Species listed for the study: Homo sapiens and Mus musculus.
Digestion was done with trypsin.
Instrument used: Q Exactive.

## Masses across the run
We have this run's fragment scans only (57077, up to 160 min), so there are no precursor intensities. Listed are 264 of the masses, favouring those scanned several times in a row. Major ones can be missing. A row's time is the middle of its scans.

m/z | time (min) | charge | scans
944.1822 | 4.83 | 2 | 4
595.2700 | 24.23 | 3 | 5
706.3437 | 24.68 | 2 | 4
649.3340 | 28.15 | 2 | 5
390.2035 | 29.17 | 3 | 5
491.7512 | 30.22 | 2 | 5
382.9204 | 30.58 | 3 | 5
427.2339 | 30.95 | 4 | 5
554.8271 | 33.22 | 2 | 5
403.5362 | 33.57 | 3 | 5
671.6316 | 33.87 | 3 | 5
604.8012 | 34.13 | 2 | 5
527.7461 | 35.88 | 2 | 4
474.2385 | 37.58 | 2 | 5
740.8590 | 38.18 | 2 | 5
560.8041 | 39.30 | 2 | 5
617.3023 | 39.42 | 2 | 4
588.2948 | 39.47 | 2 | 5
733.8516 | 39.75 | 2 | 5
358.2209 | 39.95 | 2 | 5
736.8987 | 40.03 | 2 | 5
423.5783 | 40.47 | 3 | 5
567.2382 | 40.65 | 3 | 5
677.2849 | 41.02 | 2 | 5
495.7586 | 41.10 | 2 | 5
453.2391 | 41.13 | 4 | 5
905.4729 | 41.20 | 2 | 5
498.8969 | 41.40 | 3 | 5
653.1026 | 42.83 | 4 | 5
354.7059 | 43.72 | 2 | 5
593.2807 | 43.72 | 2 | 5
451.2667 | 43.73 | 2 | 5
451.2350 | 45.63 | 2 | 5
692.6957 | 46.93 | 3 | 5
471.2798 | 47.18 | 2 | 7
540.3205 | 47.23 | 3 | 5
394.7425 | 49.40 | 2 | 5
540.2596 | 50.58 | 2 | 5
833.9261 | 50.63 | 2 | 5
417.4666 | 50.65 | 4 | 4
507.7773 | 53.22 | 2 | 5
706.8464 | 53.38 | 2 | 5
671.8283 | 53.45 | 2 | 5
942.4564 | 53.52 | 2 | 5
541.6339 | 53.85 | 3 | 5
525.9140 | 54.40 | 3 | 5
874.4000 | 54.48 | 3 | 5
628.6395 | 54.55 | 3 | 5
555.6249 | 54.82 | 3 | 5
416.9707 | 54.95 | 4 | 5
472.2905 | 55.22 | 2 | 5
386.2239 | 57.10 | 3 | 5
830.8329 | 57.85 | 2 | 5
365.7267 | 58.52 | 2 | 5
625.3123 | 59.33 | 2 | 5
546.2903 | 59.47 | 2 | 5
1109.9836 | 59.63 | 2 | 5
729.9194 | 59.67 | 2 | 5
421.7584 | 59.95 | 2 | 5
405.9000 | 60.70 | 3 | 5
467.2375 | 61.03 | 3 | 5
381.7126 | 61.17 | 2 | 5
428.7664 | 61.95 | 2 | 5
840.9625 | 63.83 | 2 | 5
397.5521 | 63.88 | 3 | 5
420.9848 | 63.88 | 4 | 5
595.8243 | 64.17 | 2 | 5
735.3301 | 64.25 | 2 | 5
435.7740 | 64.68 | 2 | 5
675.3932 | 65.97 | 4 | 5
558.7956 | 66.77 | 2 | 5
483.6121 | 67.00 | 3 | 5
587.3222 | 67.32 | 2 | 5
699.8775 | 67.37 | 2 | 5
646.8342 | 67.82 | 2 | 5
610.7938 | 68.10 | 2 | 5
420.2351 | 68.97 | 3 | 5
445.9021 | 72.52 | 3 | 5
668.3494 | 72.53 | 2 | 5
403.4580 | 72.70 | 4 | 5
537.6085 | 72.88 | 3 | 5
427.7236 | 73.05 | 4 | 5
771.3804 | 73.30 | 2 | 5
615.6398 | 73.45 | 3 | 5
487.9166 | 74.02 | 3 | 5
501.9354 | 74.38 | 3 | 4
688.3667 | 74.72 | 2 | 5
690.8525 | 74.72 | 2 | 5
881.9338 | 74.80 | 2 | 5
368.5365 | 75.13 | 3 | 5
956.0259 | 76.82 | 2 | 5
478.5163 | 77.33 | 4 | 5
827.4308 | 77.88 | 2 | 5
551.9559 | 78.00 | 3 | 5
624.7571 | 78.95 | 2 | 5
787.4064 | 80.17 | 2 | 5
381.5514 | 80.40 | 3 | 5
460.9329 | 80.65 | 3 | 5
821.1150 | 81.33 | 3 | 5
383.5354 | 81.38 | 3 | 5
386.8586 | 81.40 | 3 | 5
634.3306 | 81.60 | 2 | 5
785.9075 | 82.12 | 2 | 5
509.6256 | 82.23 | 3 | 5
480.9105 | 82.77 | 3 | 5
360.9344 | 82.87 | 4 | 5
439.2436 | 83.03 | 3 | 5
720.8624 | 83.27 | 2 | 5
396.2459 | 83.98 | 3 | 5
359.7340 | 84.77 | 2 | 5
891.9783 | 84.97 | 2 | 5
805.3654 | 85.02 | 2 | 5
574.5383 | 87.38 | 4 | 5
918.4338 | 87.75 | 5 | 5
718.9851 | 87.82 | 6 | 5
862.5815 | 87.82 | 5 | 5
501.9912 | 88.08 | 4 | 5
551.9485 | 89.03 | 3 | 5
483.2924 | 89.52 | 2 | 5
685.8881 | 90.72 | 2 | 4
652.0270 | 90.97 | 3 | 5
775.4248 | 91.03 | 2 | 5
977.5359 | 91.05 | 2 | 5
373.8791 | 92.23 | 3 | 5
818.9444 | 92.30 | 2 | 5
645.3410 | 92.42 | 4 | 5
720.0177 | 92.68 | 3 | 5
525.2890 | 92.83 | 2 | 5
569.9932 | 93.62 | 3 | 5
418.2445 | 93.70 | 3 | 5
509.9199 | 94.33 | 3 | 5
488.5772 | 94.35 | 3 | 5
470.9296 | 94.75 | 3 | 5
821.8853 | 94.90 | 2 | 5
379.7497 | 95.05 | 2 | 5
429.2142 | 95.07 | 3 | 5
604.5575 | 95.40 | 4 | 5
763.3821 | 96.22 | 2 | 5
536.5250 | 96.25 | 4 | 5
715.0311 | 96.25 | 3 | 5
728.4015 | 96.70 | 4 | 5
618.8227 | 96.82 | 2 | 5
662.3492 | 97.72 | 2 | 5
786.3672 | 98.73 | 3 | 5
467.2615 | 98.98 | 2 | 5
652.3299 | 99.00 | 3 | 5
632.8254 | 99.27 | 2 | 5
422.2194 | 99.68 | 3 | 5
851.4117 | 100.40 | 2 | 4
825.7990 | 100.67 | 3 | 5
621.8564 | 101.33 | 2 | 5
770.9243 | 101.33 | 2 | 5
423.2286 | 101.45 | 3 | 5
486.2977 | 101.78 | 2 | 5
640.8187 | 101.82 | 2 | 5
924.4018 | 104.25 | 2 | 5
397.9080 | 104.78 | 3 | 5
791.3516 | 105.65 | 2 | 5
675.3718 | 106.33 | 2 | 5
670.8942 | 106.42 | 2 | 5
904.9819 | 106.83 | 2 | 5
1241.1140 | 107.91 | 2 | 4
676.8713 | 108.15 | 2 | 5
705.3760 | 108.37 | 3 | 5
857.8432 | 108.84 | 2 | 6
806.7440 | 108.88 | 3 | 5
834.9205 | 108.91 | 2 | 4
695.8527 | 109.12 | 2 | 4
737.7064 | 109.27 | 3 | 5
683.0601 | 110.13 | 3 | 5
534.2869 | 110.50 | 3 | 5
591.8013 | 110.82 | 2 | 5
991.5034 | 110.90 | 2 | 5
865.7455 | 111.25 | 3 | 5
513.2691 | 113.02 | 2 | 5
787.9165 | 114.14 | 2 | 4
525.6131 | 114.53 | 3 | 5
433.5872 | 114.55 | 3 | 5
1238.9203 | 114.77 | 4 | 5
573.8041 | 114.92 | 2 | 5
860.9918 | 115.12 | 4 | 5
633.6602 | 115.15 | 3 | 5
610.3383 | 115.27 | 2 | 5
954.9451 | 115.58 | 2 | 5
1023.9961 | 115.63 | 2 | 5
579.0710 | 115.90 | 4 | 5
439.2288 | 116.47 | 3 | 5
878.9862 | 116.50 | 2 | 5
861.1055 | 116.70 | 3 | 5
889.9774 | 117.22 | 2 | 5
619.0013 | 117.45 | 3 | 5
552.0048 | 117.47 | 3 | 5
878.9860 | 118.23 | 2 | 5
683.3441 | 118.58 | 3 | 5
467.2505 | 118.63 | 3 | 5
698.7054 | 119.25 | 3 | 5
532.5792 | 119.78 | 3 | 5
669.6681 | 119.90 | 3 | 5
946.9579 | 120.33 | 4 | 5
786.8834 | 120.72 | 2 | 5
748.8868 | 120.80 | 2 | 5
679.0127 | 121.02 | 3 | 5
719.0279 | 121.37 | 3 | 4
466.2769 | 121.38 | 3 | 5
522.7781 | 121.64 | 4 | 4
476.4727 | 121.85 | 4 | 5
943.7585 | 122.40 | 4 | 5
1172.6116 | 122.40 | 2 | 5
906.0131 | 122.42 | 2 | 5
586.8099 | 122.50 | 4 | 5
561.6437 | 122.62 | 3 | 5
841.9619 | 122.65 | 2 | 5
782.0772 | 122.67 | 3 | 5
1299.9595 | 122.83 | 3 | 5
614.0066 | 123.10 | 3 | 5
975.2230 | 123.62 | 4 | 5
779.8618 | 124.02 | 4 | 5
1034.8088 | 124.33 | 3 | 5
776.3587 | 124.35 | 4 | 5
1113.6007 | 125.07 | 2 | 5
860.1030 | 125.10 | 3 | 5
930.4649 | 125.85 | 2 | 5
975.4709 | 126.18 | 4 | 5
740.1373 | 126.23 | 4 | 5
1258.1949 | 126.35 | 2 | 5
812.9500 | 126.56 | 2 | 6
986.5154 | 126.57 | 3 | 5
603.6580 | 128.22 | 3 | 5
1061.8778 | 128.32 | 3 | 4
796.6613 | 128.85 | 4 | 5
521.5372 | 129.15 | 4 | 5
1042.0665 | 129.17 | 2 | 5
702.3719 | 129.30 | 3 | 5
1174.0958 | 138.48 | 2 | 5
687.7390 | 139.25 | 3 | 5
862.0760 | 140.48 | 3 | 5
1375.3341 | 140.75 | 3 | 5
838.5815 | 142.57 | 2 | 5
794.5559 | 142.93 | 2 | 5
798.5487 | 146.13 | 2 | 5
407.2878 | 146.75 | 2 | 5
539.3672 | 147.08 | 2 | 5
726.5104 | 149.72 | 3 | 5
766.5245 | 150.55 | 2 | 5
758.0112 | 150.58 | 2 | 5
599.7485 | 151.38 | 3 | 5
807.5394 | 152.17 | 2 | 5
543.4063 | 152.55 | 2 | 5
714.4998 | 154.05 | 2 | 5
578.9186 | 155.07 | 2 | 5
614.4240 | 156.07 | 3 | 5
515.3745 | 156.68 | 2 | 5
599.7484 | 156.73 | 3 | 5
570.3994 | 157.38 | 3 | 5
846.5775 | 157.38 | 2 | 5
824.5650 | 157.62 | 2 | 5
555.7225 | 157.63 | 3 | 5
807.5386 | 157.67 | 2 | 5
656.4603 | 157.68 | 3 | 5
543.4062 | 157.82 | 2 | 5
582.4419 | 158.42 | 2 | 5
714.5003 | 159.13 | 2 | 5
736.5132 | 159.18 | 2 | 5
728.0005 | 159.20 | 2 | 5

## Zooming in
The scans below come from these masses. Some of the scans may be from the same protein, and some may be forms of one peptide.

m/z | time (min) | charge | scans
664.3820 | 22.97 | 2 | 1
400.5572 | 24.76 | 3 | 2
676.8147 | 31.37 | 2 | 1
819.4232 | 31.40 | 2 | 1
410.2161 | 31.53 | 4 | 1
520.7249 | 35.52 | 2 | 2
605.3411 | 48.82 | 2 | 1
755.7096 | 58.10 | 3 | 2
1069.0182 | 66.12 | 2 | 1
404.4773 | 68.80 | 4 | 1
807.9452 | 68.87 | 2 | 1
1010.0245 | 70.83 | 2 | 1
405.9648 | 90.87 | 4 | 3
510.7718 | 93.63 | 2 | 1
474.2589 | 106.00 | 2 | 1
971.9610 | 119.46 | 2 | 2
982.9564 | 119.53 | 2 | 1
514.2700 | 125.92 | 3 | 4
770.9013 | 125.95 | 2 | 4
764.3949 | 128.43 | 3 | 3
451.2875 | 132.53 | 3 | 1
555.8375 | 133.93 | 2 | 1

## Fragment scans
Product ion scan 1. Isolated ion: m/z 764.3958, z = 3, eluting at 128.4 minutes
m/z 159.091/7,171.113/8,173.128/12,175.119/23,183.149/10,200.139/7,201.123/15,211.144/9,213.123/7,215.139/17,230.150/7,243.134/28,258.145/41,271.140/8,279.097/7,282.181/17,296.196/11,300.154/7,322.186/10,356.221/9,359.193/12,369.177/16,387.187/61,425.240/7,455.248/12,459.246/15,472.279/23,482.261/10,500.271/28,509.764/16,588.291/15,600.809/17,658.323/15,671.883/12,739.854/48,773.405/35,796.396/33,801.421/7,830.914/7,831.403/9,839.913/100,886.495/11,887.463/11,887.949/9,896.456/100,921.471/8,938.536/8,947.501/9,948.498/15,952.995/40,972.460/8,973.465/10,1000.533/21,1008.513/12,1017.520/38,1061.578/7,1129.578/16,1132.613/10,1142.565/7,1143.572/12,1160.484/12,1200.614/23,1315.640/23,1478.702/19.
Matched peaks:
mz,ion
175.12,y1
322.19,y2
459.25,y3
588.29,y4
773.41,y6
886.50,y7
1000.53,y8
1129.58,y9
1200.61,y10
600.81,y10^2
1315.64,y11
658.32,y11^2
1478.70,y12
739.85,y12^2
796.40,y13^2
839.91,y14^2
896.46,y15^2
953.00,y16^2
1017.52,y17^2
258.15,b3
387.19,b4
500.27,b5
830.91,y14-H2O^2
831.40,y14-NH3^2
887.95,y15-NH3^2
1008.51,y17-H2O^2
369.18,b4-H2O
482.26,b5-H2O
230.15,a3
359.19,a4
472.28,a5
171.11,int(GI)
173.13,int(LS-CO)
201.12,int(LS)
215.14,int(IE-CO)
243.13,int(IE)
279.10,int(YD)
300.15,int(GIE)
Proposed peptides:
* SGIEILSLYDAENLGKEHFR (confidence 99%)

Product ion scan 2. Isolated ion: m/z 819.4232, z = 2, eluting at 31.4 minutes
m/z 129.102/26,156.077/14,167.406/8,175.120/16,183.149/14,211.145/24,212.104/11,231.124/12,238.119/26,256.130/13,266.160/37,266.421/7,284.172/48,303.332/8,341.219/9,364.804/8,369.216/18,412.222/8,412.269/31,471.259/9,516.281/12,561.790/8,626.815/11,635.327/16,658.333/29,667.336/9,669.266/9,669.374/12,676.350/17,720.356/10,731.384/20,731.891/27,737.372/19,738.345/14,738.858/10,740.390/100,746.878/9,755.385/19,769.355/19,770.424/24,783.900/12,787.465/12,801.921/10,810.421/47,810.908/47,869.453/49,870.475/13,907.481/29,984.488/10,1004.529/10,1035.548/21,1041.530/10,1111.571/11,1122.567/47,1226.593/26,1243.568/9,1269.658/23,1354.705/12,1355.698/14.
Matched peaks:
mz,ion
284.17,y2
412.27,y3
669.37,y6
770.42,y7
907.48,y8
1035.55,y9
1122.57,y10
561.79,y10^2
1269.66,y11
635.33,y11^2
740.39,y13^2
783.90,y14^2
256.13,b3
369.22,b4
516.28,b5
731.38,b7
1111.57,b11
1226.59,b12
1354.71,b13
129.10,y1-H2O
266.16,y2-H2O
626.82,y11-NH3^2
731.89,y13-NH3^2
238.12,b3-H2O
737.37,b14-H2O^2
341.22,a4
810.42,prec-H2O^2
810.91,prec-NH3^2
183.15,int(PL-CO)
211.15,int(PL)
1355.70,b13 M+1
Proposed peptides:
* ASPLFSQHTAADKHK (confidence 99%)

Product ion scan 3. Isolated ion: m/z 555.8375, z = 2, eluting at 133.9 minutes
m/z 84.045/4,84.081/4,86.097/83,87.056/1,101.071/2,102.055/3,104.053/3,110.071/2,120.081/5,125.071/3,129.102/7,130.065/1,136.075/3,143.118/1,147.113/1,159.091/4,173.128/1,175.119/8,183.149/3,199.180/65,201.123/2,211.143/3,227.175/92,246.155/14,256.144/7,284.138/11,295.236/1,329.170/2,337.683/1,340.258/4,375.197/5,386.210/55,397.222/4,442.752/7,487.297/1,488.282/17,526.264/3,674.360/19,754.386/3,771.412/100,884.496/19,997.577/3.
Matched peaks:
mz,ion
175.12,y1
246.16,y2
375.20,y3
488.28,y4
674.36,y5
337.68,y5^2
771.41,y6
386.21,y6^2
884.50,y7
442.75,y7^2
997.58,y8
227.18,b2
340.26,b3
329.17,y5-NH3^2
754.39,y6-NH3
199.18,a2
183.15,int(LP-CO)
211.14,int(LP)
256.14,int(PW-CO)
284.14,int(PW)
397.22,int(LPW)
526.26,int(PWLE)
84.05,immonium E-H2O
86.10,immonium L/I
102.06,immonium E
159.09,immonium W
Proposed peptides:
* LLLPWLEAR (confidence 99%)

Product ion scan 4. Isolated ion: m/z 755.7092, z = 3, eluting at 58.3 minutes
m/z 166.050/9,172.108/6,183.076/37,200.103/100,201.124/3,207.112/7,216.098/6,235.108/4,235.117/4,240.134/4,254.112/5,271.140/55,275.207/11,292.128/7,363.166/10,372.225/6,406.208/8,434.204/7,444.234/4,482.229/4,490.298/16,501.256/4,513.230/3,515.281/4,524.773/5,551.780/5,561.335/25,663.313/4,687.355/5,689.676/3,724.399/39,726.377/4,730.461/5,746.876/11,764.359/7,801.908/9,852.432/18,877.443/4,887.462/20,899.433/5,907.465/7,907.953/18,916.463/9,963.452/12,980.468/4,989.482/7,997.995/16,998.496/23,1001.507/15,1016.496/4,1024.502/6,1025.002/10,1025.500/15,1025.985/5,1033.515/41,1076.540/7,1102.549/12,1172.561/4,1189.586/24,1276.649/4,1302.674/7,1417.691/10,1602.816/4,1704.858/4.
Matched peaks:
mz,ion
275.21,y2
490.30,y4
561.34,y5
724.40,y6
887.46,y7
444.23,y7^2
1001.51,y8
501.26,y8^2
1102.55,y9
551.78,y9^2
1189.59,y10
1302.67,y11
1417.69,y12
1602.82,y14
801.91,y14^2
852.43,y15^2
916.46,y16^2
998.00,y17^2
1033.52,y18^2
200.10,b2
271.14,b3
434.20,b4
663.31,b6
963.45,b9
482.23,b9^2
1076.54,b10
1172.56,y10-NH3
907.47,y16-H2O^2
907.95,y16-NH3^2
989.48,y17-NH3^2
1024.50,y18-H2O^2
1025.00,y18-NH3^2
183.08,b2-NH3
254.11,b3-NH3
172.11,a2
406.21,a4
201.12,int(IS)
207.11,int(AY-CO)
216.10,int(TN)
235.11,int(AY)
292.13,int(YQ)
363.17,int(QAY)
998.50,y17^2 M+1
1025.50,y18-NH3^2 M+1
Proposed peptides:
* AQAYQTGKDISTNYYASQKK (confidence 99%)

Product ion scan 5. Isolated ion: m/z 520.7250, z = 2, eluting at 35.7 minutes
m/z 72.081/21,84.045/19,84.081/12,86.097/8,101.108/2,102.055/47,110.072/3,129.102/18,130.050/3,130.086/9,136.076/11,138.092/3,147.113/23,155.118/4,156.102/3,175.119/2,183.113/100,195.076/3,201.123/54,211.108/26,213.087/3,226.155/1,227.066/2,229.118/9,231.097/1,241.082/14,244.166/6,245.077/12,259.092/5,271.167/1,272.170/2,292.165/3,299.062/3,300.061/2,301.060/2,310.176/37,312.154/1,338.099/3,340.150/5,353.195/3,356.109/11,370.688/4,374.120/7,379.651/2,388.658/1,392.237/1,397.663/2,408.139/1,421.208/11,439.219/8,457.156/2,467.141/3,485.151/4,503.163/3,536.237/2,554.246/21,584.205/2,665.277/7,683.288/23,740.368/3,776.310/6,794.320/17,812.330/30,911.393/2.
Matched peaks:
mz,ion
147.11,y1
310.18,y2
439.22,y3
554.25,y4
683.29,y5
812.33,y6
911.39,y7
229.12,b2
129.10,y1-H2O
130.09,y1-NH3
292.17,y2-H2O
421.21,y3-H2O
536.24,y4-H2O
665.28,y5-H2O
794.32,y6-H2O
397.66,y6-H2O^2
211.11,b2-H2O
340.15,b3-H2O
102.06,a1
201.12,a2
227.07,int(ED-H2O)
231.10,int(EE-CO)
241.08,int(EE-H2O)
245.08,int(ED)
259.09,int(EE)
356.11,int(EED-H2O)
374.12,int(EED)
408.14,int(DEY)
503.16,int(EEDE)
72.08,immonium V
84.05,immonium E-H2O
84.08,immonium K-NH3
101.11,immonium K
136.08,immonium Y
Proposed peptides:
* EVEEDEYK (confidence 99%)

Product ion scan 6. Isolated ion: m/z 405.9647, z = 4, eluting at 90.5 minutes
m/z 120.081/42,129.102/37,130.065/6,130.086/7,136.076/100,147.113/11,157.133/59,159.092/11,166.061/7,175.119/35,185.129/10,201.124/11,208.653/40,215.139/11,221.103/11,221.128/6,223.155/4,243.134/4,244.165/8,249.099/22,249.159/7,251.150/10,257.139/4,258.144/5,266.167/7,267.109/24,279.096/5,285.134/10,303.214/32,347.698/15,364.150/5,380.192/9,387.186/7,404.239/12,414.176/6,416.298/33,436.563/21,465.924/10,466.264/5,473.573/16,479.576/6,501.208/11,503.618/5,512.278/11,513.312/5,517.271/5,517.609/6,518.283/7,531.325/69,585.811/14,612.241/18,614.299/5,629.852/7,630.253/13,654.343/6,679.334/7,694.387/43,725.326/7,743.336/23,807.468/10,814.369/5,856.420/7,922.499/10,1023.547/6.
Matched peaks:
mz,ion
175.12,y1
303.21,y2
416.30,y3
208.65,y3^2
531.33,y4
266.17,y4^2
694.39,y5
347.70,y5^2
807.47,y6
404.24,y6^2
922.50,y7
1023.55,y8
512.28,y8^2
585.81,y9^2
654.34,y10^2
436.56,y10^3
479.58,y11^3
517.27,y12^3
185.13,b2
814.37,b7
513.31,y4-H2O
157.13,a2
215.14,int(LE-CO)
243.13,int(LE)
249.10,int(EH-H2O)
257.14,int(HF-CO)
267.11,int(EH)
279.10,int(YD)
285.13,int(HF)
364.15,int(FTD)
380.19,int(LEH)
414.18,int(EHF)
501.21,int(HFTD)
120.08,immonium F
136.08,immonium Y
517.61,y12^3 M+1
Proposed peptides:
* ALEHFTDLYDIKR (confidence 99%)

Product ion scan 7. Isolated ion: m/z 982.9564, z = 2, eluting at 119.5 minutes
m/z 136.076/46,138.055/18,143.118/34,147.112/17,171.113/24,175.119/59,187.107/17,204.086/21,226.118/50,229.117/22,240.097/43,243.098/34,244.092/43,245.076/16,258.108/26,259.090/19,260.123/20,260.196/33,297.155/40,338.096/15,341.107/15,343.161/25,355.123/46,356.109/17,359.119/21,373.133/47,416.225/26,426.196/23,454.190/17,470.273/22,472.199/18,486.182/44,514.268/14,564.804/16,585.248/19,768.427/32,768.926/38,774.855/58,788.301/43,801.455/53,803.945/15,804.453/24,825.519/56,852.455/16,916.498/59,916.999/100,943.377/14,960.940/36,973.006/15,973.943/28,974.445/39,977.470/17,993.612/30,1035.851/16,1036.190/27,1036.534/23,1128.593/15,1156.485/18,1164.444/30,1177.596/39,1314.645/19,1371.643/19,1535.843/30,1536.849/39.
Matched peaks:
mz,ion
175.12,y1
801.46,y7
1177.60,y10
788.30,b7
1164.44,b10
470.27,y4-NH3
973.94,prec-H2O^2
974.45,prec-NH3^2
343.16,int(DNI)
136.08,immonium Y
Proposed peptides:
* TSIDAYDNFDNISLAQR, carrying a sodium ion in place of a proton (+21.982 Da) at an undetermined site (confidence 40%)
* none of these (confidence 60%)

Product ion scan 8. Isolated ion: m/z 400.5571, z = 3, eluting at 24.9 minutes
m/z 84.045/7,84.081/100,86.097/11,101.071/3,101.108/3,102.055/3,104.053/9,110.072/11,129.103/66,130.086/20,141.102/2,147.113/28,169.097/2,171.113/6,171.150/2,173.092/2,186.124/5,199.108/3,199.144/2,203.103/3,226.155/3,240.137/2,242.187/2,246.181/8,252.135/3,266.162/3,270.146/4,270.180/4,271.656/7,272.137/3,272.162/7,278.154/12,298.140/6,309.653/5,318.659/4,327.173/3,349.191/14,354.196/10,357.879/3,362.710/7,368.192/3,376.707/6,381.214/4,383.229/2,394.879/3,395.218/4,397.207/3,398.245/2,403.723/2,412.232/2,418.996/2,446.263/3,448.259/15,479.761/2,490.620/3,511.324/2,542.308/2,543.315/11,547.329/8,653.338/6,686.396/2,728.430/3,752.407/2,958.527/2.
Matched peaks:
mz,ion
147.11,y1
278.15,y2
349.19,y3
448.26,y4
547.33,y5
266.16,b2
653.34,b6
327.17,b6^2
752.41,b7
376.71,b7^2
129.10,y1-H2O
130.09,y1-NH3
318.66,b6-NH3^2
368.19,b7-NH3^2
394.88,prec-NH3^3
270.18,int(VVA)
84.05,immonium Q-NH3
84.08,immonium K-NH3
101.07,immonium Q
101.11,immonium K
104.05,immonium M
110.07,immonium H
395.22,prec-NH3^3 M+1
Proposed peptides:
* HKTTGQVVAMK (confidence 99%)
Looks chimeric with: KPTAIKTEGKPAEVK (4+), giving b2 226.16, y2 246.18, y4 446.26, b5 511.32, y5 543.32, y7 728.43, y9 958.53

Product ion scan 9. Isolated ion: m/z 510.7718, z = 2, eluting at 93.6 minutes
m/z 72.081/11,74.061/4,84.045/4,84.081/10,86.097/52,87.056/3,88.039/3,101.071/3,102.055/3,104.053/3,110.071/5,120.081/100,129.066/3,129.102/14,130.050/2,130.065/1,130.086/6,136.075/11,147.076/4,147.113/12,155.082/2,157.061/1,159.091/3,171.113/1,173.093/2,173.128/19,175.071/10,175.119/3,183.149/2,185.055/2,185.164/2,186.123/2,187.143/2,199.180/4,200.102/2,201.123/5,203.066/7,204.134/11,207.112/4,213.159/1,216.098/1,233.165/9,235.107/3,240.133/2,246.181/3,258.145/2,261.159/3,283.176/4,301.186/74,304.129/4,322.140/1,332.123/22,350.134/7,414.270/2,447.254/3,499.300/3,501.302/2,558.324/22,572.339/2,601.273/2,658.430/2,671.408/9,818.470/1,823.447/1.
Matched peaks:
mz,ion
147.11,y1
204.13,y2
301.19,y3
414.27,y4
501.30,y5
558.32,y6
671.41,y7
818.47,y8
203.07,b2
350.13,b3
129.10,y1-H2O
130.09,y1-NH3
186.12,y2-H2O
283.18,y3-H2O
185.06,b2-H2O
332.12,b3-H2O
88.04,a1
175.07,a2
322.14,a3
155.08,int(PG)
171.11,int(LG)
173.13,int(SI-CO)
201.12,int(SI)
207.11,int(SF-CO)
233.17,int(FL-CO)
235.11,int(SF)
240.13,int(LGS-H2O)
258.15,int(LGS)
261.16,int(FL)
84.08,immonium K-NH3
86.10,immonium L/I
120.08,immonium F
Proposed peptides:
* DSFLGSIPGK (confidence 99%)

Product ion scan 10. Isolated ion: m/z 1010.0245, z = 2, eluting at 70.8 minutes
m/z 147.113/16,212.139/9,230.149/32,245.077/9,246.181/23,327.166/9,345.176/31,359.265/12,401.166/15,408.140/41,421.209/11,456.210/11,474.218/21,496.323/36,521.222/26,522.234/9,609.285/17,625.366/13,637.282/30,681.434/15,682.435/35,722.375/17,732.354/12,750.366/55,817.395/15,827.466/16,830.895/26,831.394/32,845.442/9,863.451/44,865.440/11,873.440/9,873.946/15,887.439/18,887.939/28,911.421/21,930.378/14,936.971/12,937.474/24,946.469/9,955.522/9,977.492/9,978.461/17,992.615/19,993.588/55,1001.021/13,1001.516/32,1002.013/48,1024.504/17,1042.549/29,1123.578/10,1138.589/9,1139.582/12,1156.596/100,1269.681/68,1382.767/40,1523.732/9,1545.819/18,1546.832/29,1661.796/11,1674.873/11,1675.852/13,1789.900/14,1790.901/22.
Matched peaks:
mz,ion
147.11,y1
246.18,y2
359.27,y3
496.32,y4
625.37,y5
827.47,y7
955.52,y8
1042.55,y9
1156.60,y10
1269.68,y11
1382.77,y12
1545.82,y13
1674.87,y14
1789.90,y15
230.15,b2
345.18,b3
474.22,b4
637.28,b5
750.37,b6
863.45,b7
977.49,b8
1523.73,b13
830.90,b14^2
887.44,b15^2
936.97,b16^2
1138.59,y10-H2O
212.14,b2-H2O
327.17,b3-H2O
456.21,b4-H2O
732.35,b6-H2O
845.44,b7-H2O
609.29,a5
722.38,a6
1001.02,prec-H2O^2
1001.52,prec-NH3^2
245.08,int(DE)
408.14,int(DEY)
521.22,int(DEYL)
831.39,b14^2 M+1
887.94,b15^2 M+1
937.47,b16^2 M+1
1002.01,prec-NH3^2 M+1
1546.83,y13 M+1
1790.90,y15 M+1
Proposed peptides:
* TKDEYLINSQTTEHIVK (confidence 99%)

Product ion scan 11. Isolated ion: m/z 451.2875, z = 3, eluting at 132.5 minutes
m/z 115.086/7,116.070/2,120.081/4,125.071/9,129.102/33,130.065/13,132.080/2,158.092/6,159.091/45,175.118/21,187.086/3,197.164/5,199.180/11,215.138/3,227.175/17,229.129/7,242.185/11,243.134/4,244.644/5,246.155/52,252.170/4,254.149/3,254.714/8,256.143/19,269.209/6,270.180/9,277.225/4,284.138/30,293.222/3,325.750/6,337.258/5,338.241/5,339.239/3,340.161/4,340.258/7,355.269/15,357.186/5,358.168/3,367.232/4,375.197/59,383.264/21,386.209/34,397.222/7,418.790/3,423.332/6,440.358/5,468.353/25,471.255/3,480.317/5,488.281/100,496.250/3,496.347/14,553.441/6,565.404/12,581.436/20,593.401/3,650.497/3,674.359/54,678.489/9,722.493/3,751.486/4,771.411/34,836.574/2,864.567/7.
Compared with scan 3, this peptide measures about 241.18 Da heavier. Recurring here: scan 3's y1, y2, y3, y4, y5, y6 and y6^2. Moved by the same mass: scan 3's b2 to 468.35 (b4 here), b3 to 581.44 (b5 here).
Matched peaks:
mz,ion
175.12,y1
246.16,y2
375.20,y3
488.28,y4
244.64,y4^2
674.36,y5
771.41,y6
386.21,y6^2
242.19,b2
355.27,b3
468.35,b4
581.44,b5
678.49,b6
864.57,b7
158.09,y1-NH3
229.13,y2-NH3
357.19,y3-H2O
358.17,y3-NH3
471.26,y4-NH3
337.26,b3-H2O
338.24,b3-NH3
440.36,a4
553.44,a5
650.50,a6
836.57,a7
199.18,int(LL-CO)
215.14,int(LE-CO)
227.18,int(LL)
243.13,int(LE)
256.14,int(PW-CO)
284.14,int(PW)
340.26,int(LLL)
397.22,int(LPW)
159.09,immonium W
Proposed peptides:
* LKLLLPWLEAR (confidence 98%)

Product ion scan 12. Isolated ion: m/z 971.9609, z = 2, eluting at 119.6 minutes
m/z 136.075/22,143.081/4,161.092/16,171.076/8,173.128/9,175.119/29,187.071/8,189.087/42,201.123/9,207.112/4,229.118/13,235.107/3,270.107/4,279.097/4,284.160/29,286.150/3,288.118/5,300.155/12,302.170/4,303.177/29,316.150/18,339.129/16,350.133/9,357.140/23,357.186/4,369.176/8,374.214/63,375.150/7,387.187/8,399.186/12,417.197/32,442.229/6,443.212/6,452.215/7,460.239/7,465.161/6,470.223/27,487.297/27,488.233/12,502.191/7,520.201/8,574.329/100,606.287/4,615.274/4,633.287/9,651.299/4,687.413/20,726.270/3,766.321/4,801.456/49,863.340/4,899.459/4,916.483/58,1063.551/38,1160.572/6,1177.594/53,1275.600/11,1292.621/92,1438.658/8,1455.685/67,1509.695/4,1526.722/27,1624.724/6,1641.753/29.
Matched peaks:
mz,ion
175.12,y1
303.18,y2
374.21,y3
487.30,y4
574.33,y5
687.41,y6
801.46,y7
916.48,y8
1063.55,y9
1177.59,y10
1292.62,y11
1455.69,y12
1526.72,y13
1641.75,y14
189.09,b2
302.17,b3
417.20,b4
488.23,b5
651.30,b6
766.32,b7
286.15,y2-NH3
357.19,y3-NH3
899.46,y8-NH3
1160.57,y10-NH3
1275.60,y11-NH3
1438.66,y12-NH3
1509.70,y13-NH3
1624.72,y14-NH3
171.08,b2-H2O
284.16,b3-H2O
399.19,b4-H2O
470.22,b5-H2O
633.29,b6-H2O
863.34,b8-NH3
161.09,a2
460.24,a5
173.13,int(SI-CO)
187.07,int(DA)
201.12,int(SI)
207.11,int(AY-CO)
229.12,int(ID)
235.11,int(AY)
279.10,int(YD)
300.16,int(IDA)
316.15,int(SID)
350.13,int(DAY)
387.19,int(SIDA)
465.16,int(DAYD)
136.08,immonium Y
Proposed peptides:
* TSIDAYDNFDNISLAQR (confidence 99%)

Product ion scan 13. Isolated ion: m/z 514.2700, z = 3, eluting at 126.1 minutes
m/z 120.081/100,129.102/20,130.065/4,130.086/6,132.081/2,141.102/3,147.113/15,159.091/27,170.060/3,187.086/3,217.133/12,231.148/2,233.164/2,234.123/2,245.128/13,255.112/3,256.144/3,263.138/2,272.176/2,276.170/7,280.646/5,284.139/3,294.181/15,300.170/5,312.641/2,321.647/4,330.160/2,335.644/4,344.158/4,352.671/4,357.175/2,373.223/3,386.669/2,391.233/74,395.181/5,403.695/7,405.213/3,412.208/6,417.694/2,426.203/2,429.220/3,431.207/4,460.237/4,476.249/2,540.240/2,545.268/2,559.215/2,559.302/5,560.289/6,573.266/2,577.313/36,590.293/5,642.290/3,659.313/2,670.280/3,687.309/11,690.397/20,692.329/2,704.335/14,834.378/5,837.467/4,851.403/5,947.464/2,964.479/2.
Matched peaks:
mz,ion
147.11,y1
294.18,y2
391.23,y3
577.31,y4
690.40,y5
837.47,y6
276.17,b2
405.21,b3
476.25,b4
590.29,b5
704.34,b6
352.67,b6^2
851.40,b7
426.20,b7^2
964.48,b8
129.10,y1-H2O
130.09,y1-NH3
373.22,y3-H2O
559.30,y4-H2O
560.29,y4-NH3
280.65,y4-NH3^2
573.27,b5-NH3
687.31,b6-NH3
344.16,b6-NH3^2
834.38,b7-NH3
417.69,b7-NH3^2
947.46,b8-NH3
217.13,int(PF-CO)
245.13,int(PF)
256.14,int(WP-CO)
272.18,int(LW-CO)
284.14,int(WP)
300.17,int(LW)
431.21,int(WPF)
120.08,immonium F
159.09,immonium W
Proposed peptides:
* FKEANNFLWPFK (confidence 99%)

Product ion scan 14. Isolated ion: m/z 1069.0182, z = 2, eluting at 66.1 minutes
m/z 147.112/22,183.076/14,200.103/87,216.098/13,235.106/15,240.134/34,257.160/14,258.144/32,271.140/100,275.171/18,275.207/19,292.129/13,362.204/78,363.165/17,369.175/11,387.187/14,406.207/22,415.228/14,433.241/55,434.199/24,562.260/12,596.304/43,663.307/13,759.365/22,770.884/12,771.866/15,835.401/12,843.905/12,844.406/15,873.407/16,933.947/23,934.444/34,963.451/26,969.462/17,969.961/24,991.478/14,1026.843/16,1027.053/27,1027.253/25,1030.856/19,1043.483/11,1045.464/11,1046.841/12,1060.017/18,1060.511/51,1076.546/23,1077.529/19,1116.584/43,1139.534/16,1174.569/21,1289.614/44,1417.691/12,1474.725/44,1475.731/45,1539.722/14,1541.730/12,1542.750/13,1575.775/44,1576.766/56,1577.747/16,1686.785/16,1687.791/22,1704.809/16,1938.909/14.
Compared with scan 4, this peptide measures about 128.08 Da lighter. Recurring here: that scan's b2, b3, b4, b6, b9 and b10. Shifted by that mass: scan 4's y5 to 433.24 (y4 here), y6 to 596.30 (y5 here), y7 to 759.37 (y6 here), y8 to 873.41 (y7 here), y11 to 1174.57 (y10 here).
Matched peaks:
mz,ion
147.11,y1
275.17,y2
362.20,y3
433.24,y4
596.30,y5
759.37,y6
873.41,y7
1174.57,y10
1289.61,y11
1417.69,y12
1474.73,y13
1575.78,y14
933.95,y16^2
969.46,y17^2
200.10,b2
271.14,b3
434.20,b4
562.26,b5
663.31,b6
963.45,b9
1076.55,b10
1541.73,b14
1704.81,b15
257.16,y2-H2O
258.14,y2-NH3
415.23,y4-H2O
1043.48,y9-H2O
183.08,b2-NH3
1686.79,b15-H2O
843.91,b15-H2O^2
406.21,a4
1060.02,prec-H2O^2
1060.51,prec-NH3^2
216.10,int(TN)
235.11,int(AY)
292.13,int(YQ)
363.17,int(QAY)
844.41,b15-H2O^2 M+1
934.44,y16^2 M+1
969.96,y17^2 M+1
1475.73,y13 M+1
1576.77,y14 M+1
1687.79,b15-H2O M+1
Proposed peptides:
* AQAYQTGKDISTNYYASQK (confidence 99%)

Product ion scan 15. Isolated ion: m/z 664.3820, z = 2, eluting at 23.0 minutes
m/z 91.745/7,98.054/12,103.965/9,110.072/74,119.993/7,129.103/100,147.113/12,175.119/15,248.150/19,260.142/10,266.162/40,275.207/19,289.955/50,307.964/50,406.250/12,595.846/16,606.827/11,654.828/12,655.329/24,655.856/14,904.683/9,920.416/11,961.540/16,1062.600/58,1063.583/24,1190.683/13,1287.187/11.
Relative to scan 8, this peptide measures about 128.10 Da heavier. Recurring here: scan 8's b2 and y1. Moved by the same mass: that scan's y2 to 406.25 (y3 here).
Matched peaks:
mz,ion
147.11,y1
275.21,y2
406.25,y3
961.54,y9
1062.60,y10
1190.68,y11
595.85,y11^2
266.16,b2
129.10,y1-H2O
248.15,b2-H2O
655.86,prec-NH3^2
260.14,int(MK)
110.07,immonium H
Proposed peptides:
* HKTTGQVVAMKK (confidence 99%)

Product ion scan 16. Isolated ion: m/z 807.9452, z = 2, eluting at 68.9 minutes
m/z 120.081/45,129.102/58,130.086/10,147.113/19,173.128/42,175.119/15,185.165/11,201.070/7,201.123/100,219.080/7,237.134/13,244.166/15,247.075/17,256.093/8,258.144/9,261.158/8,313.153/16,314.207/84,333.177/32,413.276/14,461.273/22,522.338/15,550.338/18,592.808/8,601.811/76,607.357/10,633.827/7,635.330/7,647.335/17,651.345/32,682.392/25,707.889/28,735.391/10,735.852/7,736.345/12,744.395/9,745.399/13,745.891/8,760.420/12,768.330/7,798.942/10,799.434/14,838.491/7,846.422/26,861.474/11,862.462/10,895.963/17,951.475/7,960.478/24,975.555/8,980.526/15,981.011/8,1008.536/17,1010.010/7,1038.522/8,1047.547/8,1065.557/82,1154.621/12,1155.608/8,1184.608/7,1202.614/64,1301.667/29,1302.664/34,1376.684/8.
Matched peaks:
mz,ion
147.11,y1
333.18,y3
461.27,y4
647.34,y6
760.42,y7
861.47,y8
1008.54,y9
1065.56,y10
1202.61,y11
601.81,y11^2
651.35,y12^2
707.89,y13^2
201.12,b2
314.21,b3
413.28,b4
550.34,b5
607.36,b6
1154.62,b11
129.10,y1-H2O
130.09,y1-NH3
258.14,y2-H2O
1047.55,y10-H2O
1184.61,y11-H2O
592.81,y11-H2O^2
173.13,a2
522.34,a5
798.94,prec-H2O^2
799.43,prec-NH3^2
237.13,int(VH)
120.08,immonium F
Proposed peptides:
* TVIVHGFTLGEKGEK (confidence 99%)

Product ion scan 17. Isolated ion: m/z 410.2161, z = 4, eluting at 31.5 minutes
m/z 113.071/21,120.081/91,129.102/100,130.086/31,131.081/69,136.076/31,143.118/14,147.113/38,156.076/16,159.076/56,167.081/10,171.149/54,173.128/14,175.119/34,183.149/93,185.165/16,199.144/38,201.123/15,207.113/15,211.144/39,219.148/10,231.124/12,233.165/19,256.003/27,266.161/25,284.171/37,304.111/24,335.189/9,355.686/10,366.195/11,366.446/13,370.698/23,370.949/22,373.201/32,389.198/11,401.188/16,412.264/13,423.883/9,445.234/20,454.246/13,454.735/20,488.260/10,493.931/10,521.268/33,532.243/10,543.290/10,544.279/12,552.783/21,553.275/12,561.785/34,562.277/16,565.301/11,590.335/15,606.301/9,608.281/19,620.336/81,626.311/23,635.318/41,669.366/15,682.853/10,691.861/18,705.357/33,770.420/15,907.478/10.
Same neutral mass as scan 2, at another charge and at about the same time. The peaks in common include scan 2's y2, y3, y6, y7, y8, y10^2 and y11^2.
Matched peaks:
mz,ion
147.11,y1
284.17,y2
412.26,y3
669.37,y6
335.19,y6^2
770.42,y7
907.48,y8
454.25,y8^2
561.79,y10^2
635.32,y11^2
423.88,y11^3
691.86,y12^2
493.93,y13^3
370.70,y13^4
159.08,b2
129.10,y1-H2O
130.09,y1-NH3
266.16,y2-H2O
445.23,y8-H2O^2
552.78,y10-H2O^2
553.28,y10-NH3^2
626.31,y11-H2O^2
682.85,y12-H2O^2
131.08,a2
120.08,immonium F
370.95,y13^4 M+1
Proposed peptides:
* ASPLFSQHTAADKHK (confidence 99%)

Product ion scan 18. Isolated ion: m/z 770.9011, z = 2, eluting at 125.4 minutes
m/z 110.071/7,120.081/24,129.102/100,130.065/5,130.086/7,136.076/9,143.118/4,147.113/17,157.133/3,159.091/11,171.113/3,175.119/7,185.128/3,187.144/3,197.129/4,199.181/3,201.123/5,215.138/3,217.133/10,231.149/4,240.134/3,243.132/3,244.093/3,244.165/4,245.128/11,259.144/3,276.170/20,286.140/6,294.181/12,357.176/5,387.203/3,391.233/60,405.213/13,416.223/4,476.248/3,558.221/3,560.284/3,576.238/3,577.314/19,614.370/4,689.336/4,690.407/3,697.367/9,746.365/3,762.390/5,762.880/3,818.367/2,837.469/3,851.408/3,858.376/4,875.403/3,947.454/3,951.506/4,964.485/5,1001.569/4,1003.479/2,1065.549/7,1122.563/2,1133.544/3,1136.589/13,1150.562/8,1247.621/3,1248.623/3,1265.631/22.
The same neutral mass as scan 13, in a different charge state. Recurring here: scan 13's b4, b7, b8, y1, y2, y3, y4 and y6.
Matched peaks:
mz,ion
147.11,y1
294.18,y2
391.23,y3
577.31,y4
837.47,y6
951.51,y7
1065.55,y8
1136.59,y9
1265.63,y10
697.37,y11^2
276.17,b2
405.21,b3
476.25,b4
851.41,b7
964.49,b8
1150.56,b9
1247.62,b10
129.10,y1-H2O
130.09,y1-NH3
560.28,y4-NH3
259.14,b2-NH3
387.20,b3-H2O
947.45,b8-NH3
1133.54,b9-NH3
689.34,b11-NH3^2
762.39,prec-NH3^2
217.13,int(PF-CO)
245.13,int(PF)
120.08,immonium F
159.09,immonium W
1248.62,b10 M+1
Proposed peptides:
* FKEANNFLWPFK (confidence 99%)

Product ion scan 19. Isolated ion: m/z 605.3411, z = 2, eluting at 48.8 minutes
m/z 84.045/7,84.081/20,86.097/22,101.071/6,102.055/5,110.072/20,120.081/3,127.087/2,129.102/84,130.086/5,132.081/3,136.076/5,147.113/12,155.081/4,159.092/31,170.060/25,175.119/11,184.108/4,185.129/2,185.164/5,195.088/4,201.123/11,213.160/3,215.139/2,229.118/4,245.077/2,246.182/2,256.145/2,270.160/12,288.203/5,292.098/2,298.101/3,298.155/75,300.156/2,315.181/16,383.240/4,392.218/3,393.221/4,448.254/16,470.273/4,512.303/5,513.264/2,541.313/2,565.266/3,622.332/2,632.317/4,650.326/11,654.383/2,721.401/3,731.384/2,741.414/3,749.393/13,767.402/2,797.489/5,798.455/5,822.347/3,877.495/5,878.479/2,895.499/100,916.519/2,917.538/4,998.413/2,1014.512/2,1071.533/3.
Matched peaks:
mz,ion
147.11,y1
246.18,y2
383.24,y3
470.27,y4
541.31,y5
654.38,y6
741.41,y7
798.46,y8
895.50,y9
448.25,y9^2
512.30,y10^2
315.18,b2
129.10,y1-H2O
130.09,y1-NH3
877.50,y9-H2O
878.48,y9-NH3
298.16,b2-NH3
127.09,int(PG-CO)
155.08,int(PG)
185.13,int(LA)
201.12,int(SL)
513.26,int(PGSLAS)
84.08,immonium K-NH3
86.10,immonium L/I
110.07,immonium H
159.09,immonium W
Proposed peptides:
* WKPGSLASHVK (confidence 99%)

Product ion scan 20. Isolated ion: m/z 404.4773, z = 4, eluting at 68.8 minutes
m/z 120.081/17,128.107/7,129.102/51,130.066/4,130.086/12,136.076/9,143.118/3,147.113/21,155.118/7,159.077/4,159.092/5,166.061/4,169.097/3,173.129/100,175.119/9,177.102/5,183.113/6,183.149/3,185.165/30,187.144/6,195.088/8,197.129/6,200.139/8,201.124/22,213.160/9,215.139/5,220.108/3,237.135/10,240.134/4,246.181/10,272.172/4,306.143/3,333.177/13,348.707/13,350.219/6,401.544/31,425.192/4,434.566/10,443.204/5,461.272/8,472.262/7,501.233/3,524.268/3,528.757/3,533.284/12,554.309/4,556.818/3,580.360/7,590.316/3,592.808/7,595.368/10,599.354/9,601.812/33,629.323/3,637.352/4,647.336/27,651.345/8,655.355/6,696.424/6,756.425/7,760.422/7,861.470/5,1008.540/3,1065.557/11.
Same neutral mass as scan 16, in a different charge state and at about the same time. Recurring here: scan 16's y4, y6, y7, y8, y9, y10, y11^2 and y12^2.
Matched peaks:
mz,ion
147.11,y1
333.18,y3
461.27,y4
590.32,y5
647.34,y6
760.42,y7
861.47,y8
1008.54,y9
1065.56,y10
533.28,y10^2
601.81,y11^2
401.54,y11^3
651.35,y12^2
434.57,y12^3
472.26,y13^3
201.12,b2
129.10,y1-H2O
130.09,y1-NH3
130.07,y2-NH3^2
629.32,y6-H2O
592.81,y11-H2O^2
183.11,b2-H2O
173.13,a2
185.17,int(VI-CO)
187.14,int(TL-CO)
195.09,int(HG)
197.13,int(TL-H2O)
213.16,int(VI)
215.14,int(TL)
237.14,int(VH)
306.14,int(GFT)
350.22,int(IVH)
443.20,int(HGFT)
120.08,immonium F
Proposed peptides:
* TVIVHGFTLGEKGEK (confidence 99%)

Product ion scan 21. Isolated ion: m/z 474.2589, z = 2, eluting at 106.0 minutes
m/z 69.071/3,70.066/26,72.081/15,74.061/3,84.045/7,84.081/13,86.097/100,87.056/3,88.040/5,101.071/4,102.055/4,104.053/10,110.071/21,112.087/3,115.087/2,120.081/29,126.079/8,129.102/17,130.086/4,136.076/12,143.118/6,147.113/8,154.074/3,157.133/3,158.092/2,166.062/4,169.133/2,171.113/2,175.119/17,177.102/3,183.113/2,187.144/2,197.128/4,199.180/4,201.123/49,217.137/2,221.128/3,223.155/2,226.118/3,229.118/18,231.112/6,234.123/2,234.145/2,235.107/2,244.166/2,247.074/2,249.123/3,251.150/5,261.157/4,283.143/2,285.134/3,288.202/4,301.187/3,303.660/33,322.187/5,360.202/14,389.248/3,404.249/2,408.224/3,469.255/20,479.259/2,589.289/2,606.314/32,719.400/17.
Matched peaks:
mz,ion
175.12,y1
322.19,y2
469.26,y3
606.31,y4
303.66,y4^2
719.40,y5
360.20,y5^2
229.12,b2
479.26,b4
158.09,y1-NH3
589.29,y4-NH3
88.04,a1
201.12,a2
223.16,int(IH-CO)
251.15,int(IH)
285.13,int(HF)
86.10,immonium L/I
110.07,immonium H
112.09,immonium R-NH3
120.08,immonium F
Proposed peptides:
* DIIHFFR (confidence 98%)

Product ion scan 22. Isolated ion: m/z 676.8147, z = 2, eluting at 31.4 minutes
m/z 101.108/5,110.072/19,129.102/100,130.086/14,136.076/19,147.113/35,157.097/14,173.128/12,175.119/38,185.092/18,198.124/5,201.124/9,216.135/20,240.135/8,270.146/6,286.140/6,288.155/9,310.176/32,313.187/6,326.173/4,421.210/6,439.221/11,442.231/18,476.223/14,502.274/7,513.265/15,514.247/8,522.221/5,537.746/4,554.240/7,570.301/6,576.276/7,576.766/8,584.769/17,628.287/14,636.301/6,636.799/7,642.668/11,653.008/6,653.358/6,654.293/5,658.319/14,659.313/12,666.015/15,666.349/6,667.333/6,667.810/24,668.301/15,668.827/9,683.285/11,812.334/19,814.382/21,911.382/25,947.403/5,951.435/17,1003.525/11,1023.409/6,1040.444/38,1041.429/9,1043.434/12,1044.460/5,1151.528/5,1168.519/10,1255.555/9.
Relative to scan 5, the neutral mass is about 312.18 Da heavier. The peaks in common include scan 5's y1, y2, y3, y4, y5, y6 and y7.
Matched peaks:
mz,ion
147.11,y1
310.18,y2
439.22,y3
554.24,y4
683.29,y5
812.33,y6
911.38,y7
1040.44,y8
1168.52,y9
584.77,y9^2
1255.56,y10
628.29,y10^2
185.09,b2
313.19,b3
442.23,b4
1043.43,b9
522.22,b9^2
129.10,y1-H2O
130.09,y1-NH3
421.21,y3-H2O
1023.41,y8-NH3
1151.53,y9-NH3
157.10,a2
667.81,prec-H2O^2
668.30,prec-NH3^2
198.12,int(SK-H2O)
216.14,int(SK)
101.11,immonium K
136.08,immonium Y
Proposed peptides:
* PSKEVEEDEYK (confidence 99%)

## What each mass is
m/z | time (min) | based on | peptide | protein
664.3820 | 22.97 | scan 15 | HKTTGQVVAMKK | CDK1
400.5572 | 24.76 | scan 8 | HKTTGQVVAMK | CDK1
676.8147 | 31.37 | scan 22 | PSKEVEEDEYK | HSP90B1
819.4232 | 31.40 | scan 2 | ASPLFSQHTAADKHK | TSR1
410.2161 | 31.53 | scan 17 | ASPLFSQHTAADKHK | TSR1
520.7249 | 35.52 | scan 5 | EVEEDEYK | HSP90B1
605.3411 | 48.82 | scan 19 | WKPGSLASHVK | CDK1
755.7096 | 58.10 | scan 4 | AQAYQTGKDISTNYYASQKK | HSP90B1
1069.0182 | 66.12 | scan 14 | AQAYQTGKDISTNYYASQK | HSP90B1
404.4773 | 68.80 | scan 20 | TVIVHGFTLGEKGEK | IARS2
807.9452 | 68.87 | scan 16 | TVIVHGFTLGEKGEK | IARS2
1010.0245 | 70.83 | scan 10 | TKDEYLINSQTTEHIVK | IARS2
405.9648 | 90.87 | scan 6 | ALEHFTDLYDIKR | CLTC
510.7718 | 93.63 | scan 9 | DSFLGSIPGK | IARS2
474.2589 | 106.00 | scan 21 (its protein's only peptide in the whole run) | DIIHFFR | MRE11 (rests on one peptide)
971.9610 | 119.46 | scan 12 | TSIDAYDNFDNISLAQR | CLTC
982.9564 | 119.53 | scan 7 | TSIDAYDNFDNISLAQR plus a sodium ion in place of a proton (+21.982 Da), site not determined (only a guess) | CLTC, if the peptide is right
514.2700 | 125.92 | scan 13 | FKEANNFLWPFK | RPL7
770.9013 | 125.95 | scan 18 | FKEANNFLWPFK | RPL7
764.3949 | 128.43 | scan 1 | SGIEILSLYDAENLGKEHFR | ACSL5
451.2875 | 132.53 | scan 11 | LKLLLPWLEAR | CLTC
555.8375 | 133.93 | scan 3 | LLLPWLEAR | CLTC

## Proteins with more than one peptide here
- Scans 3, 6, 11 and 12: 4 peptides of Clathrin heavy chain 1 (CLTC, Q00610). These scans cover residues 626-638, 855-865 and 1482-1498 of its 1675 residues. Scan 7 may belong here too.
- Scans 4, 5, 14 and 22: 4 peptides of Endoplasmin (HSP90B1, P14625). These scans cover residues 346-356 and 664-683 of its 803 residues.
- Scans 8, 15 and 19: 3 peptides of Cyclin-dependent kinase 1 (CDK1, P06493). These scans cover residues 23-34 and 244-254 of its 297 residues.
- Scans 9, 10, 16 and 20: 3 peptides of Isoleucine--tRNA ligase, mitochondrial (IARS2, Q9NSE4). These scans cover residues 539-555, 650-664 and 887-896 of its 1012 residues.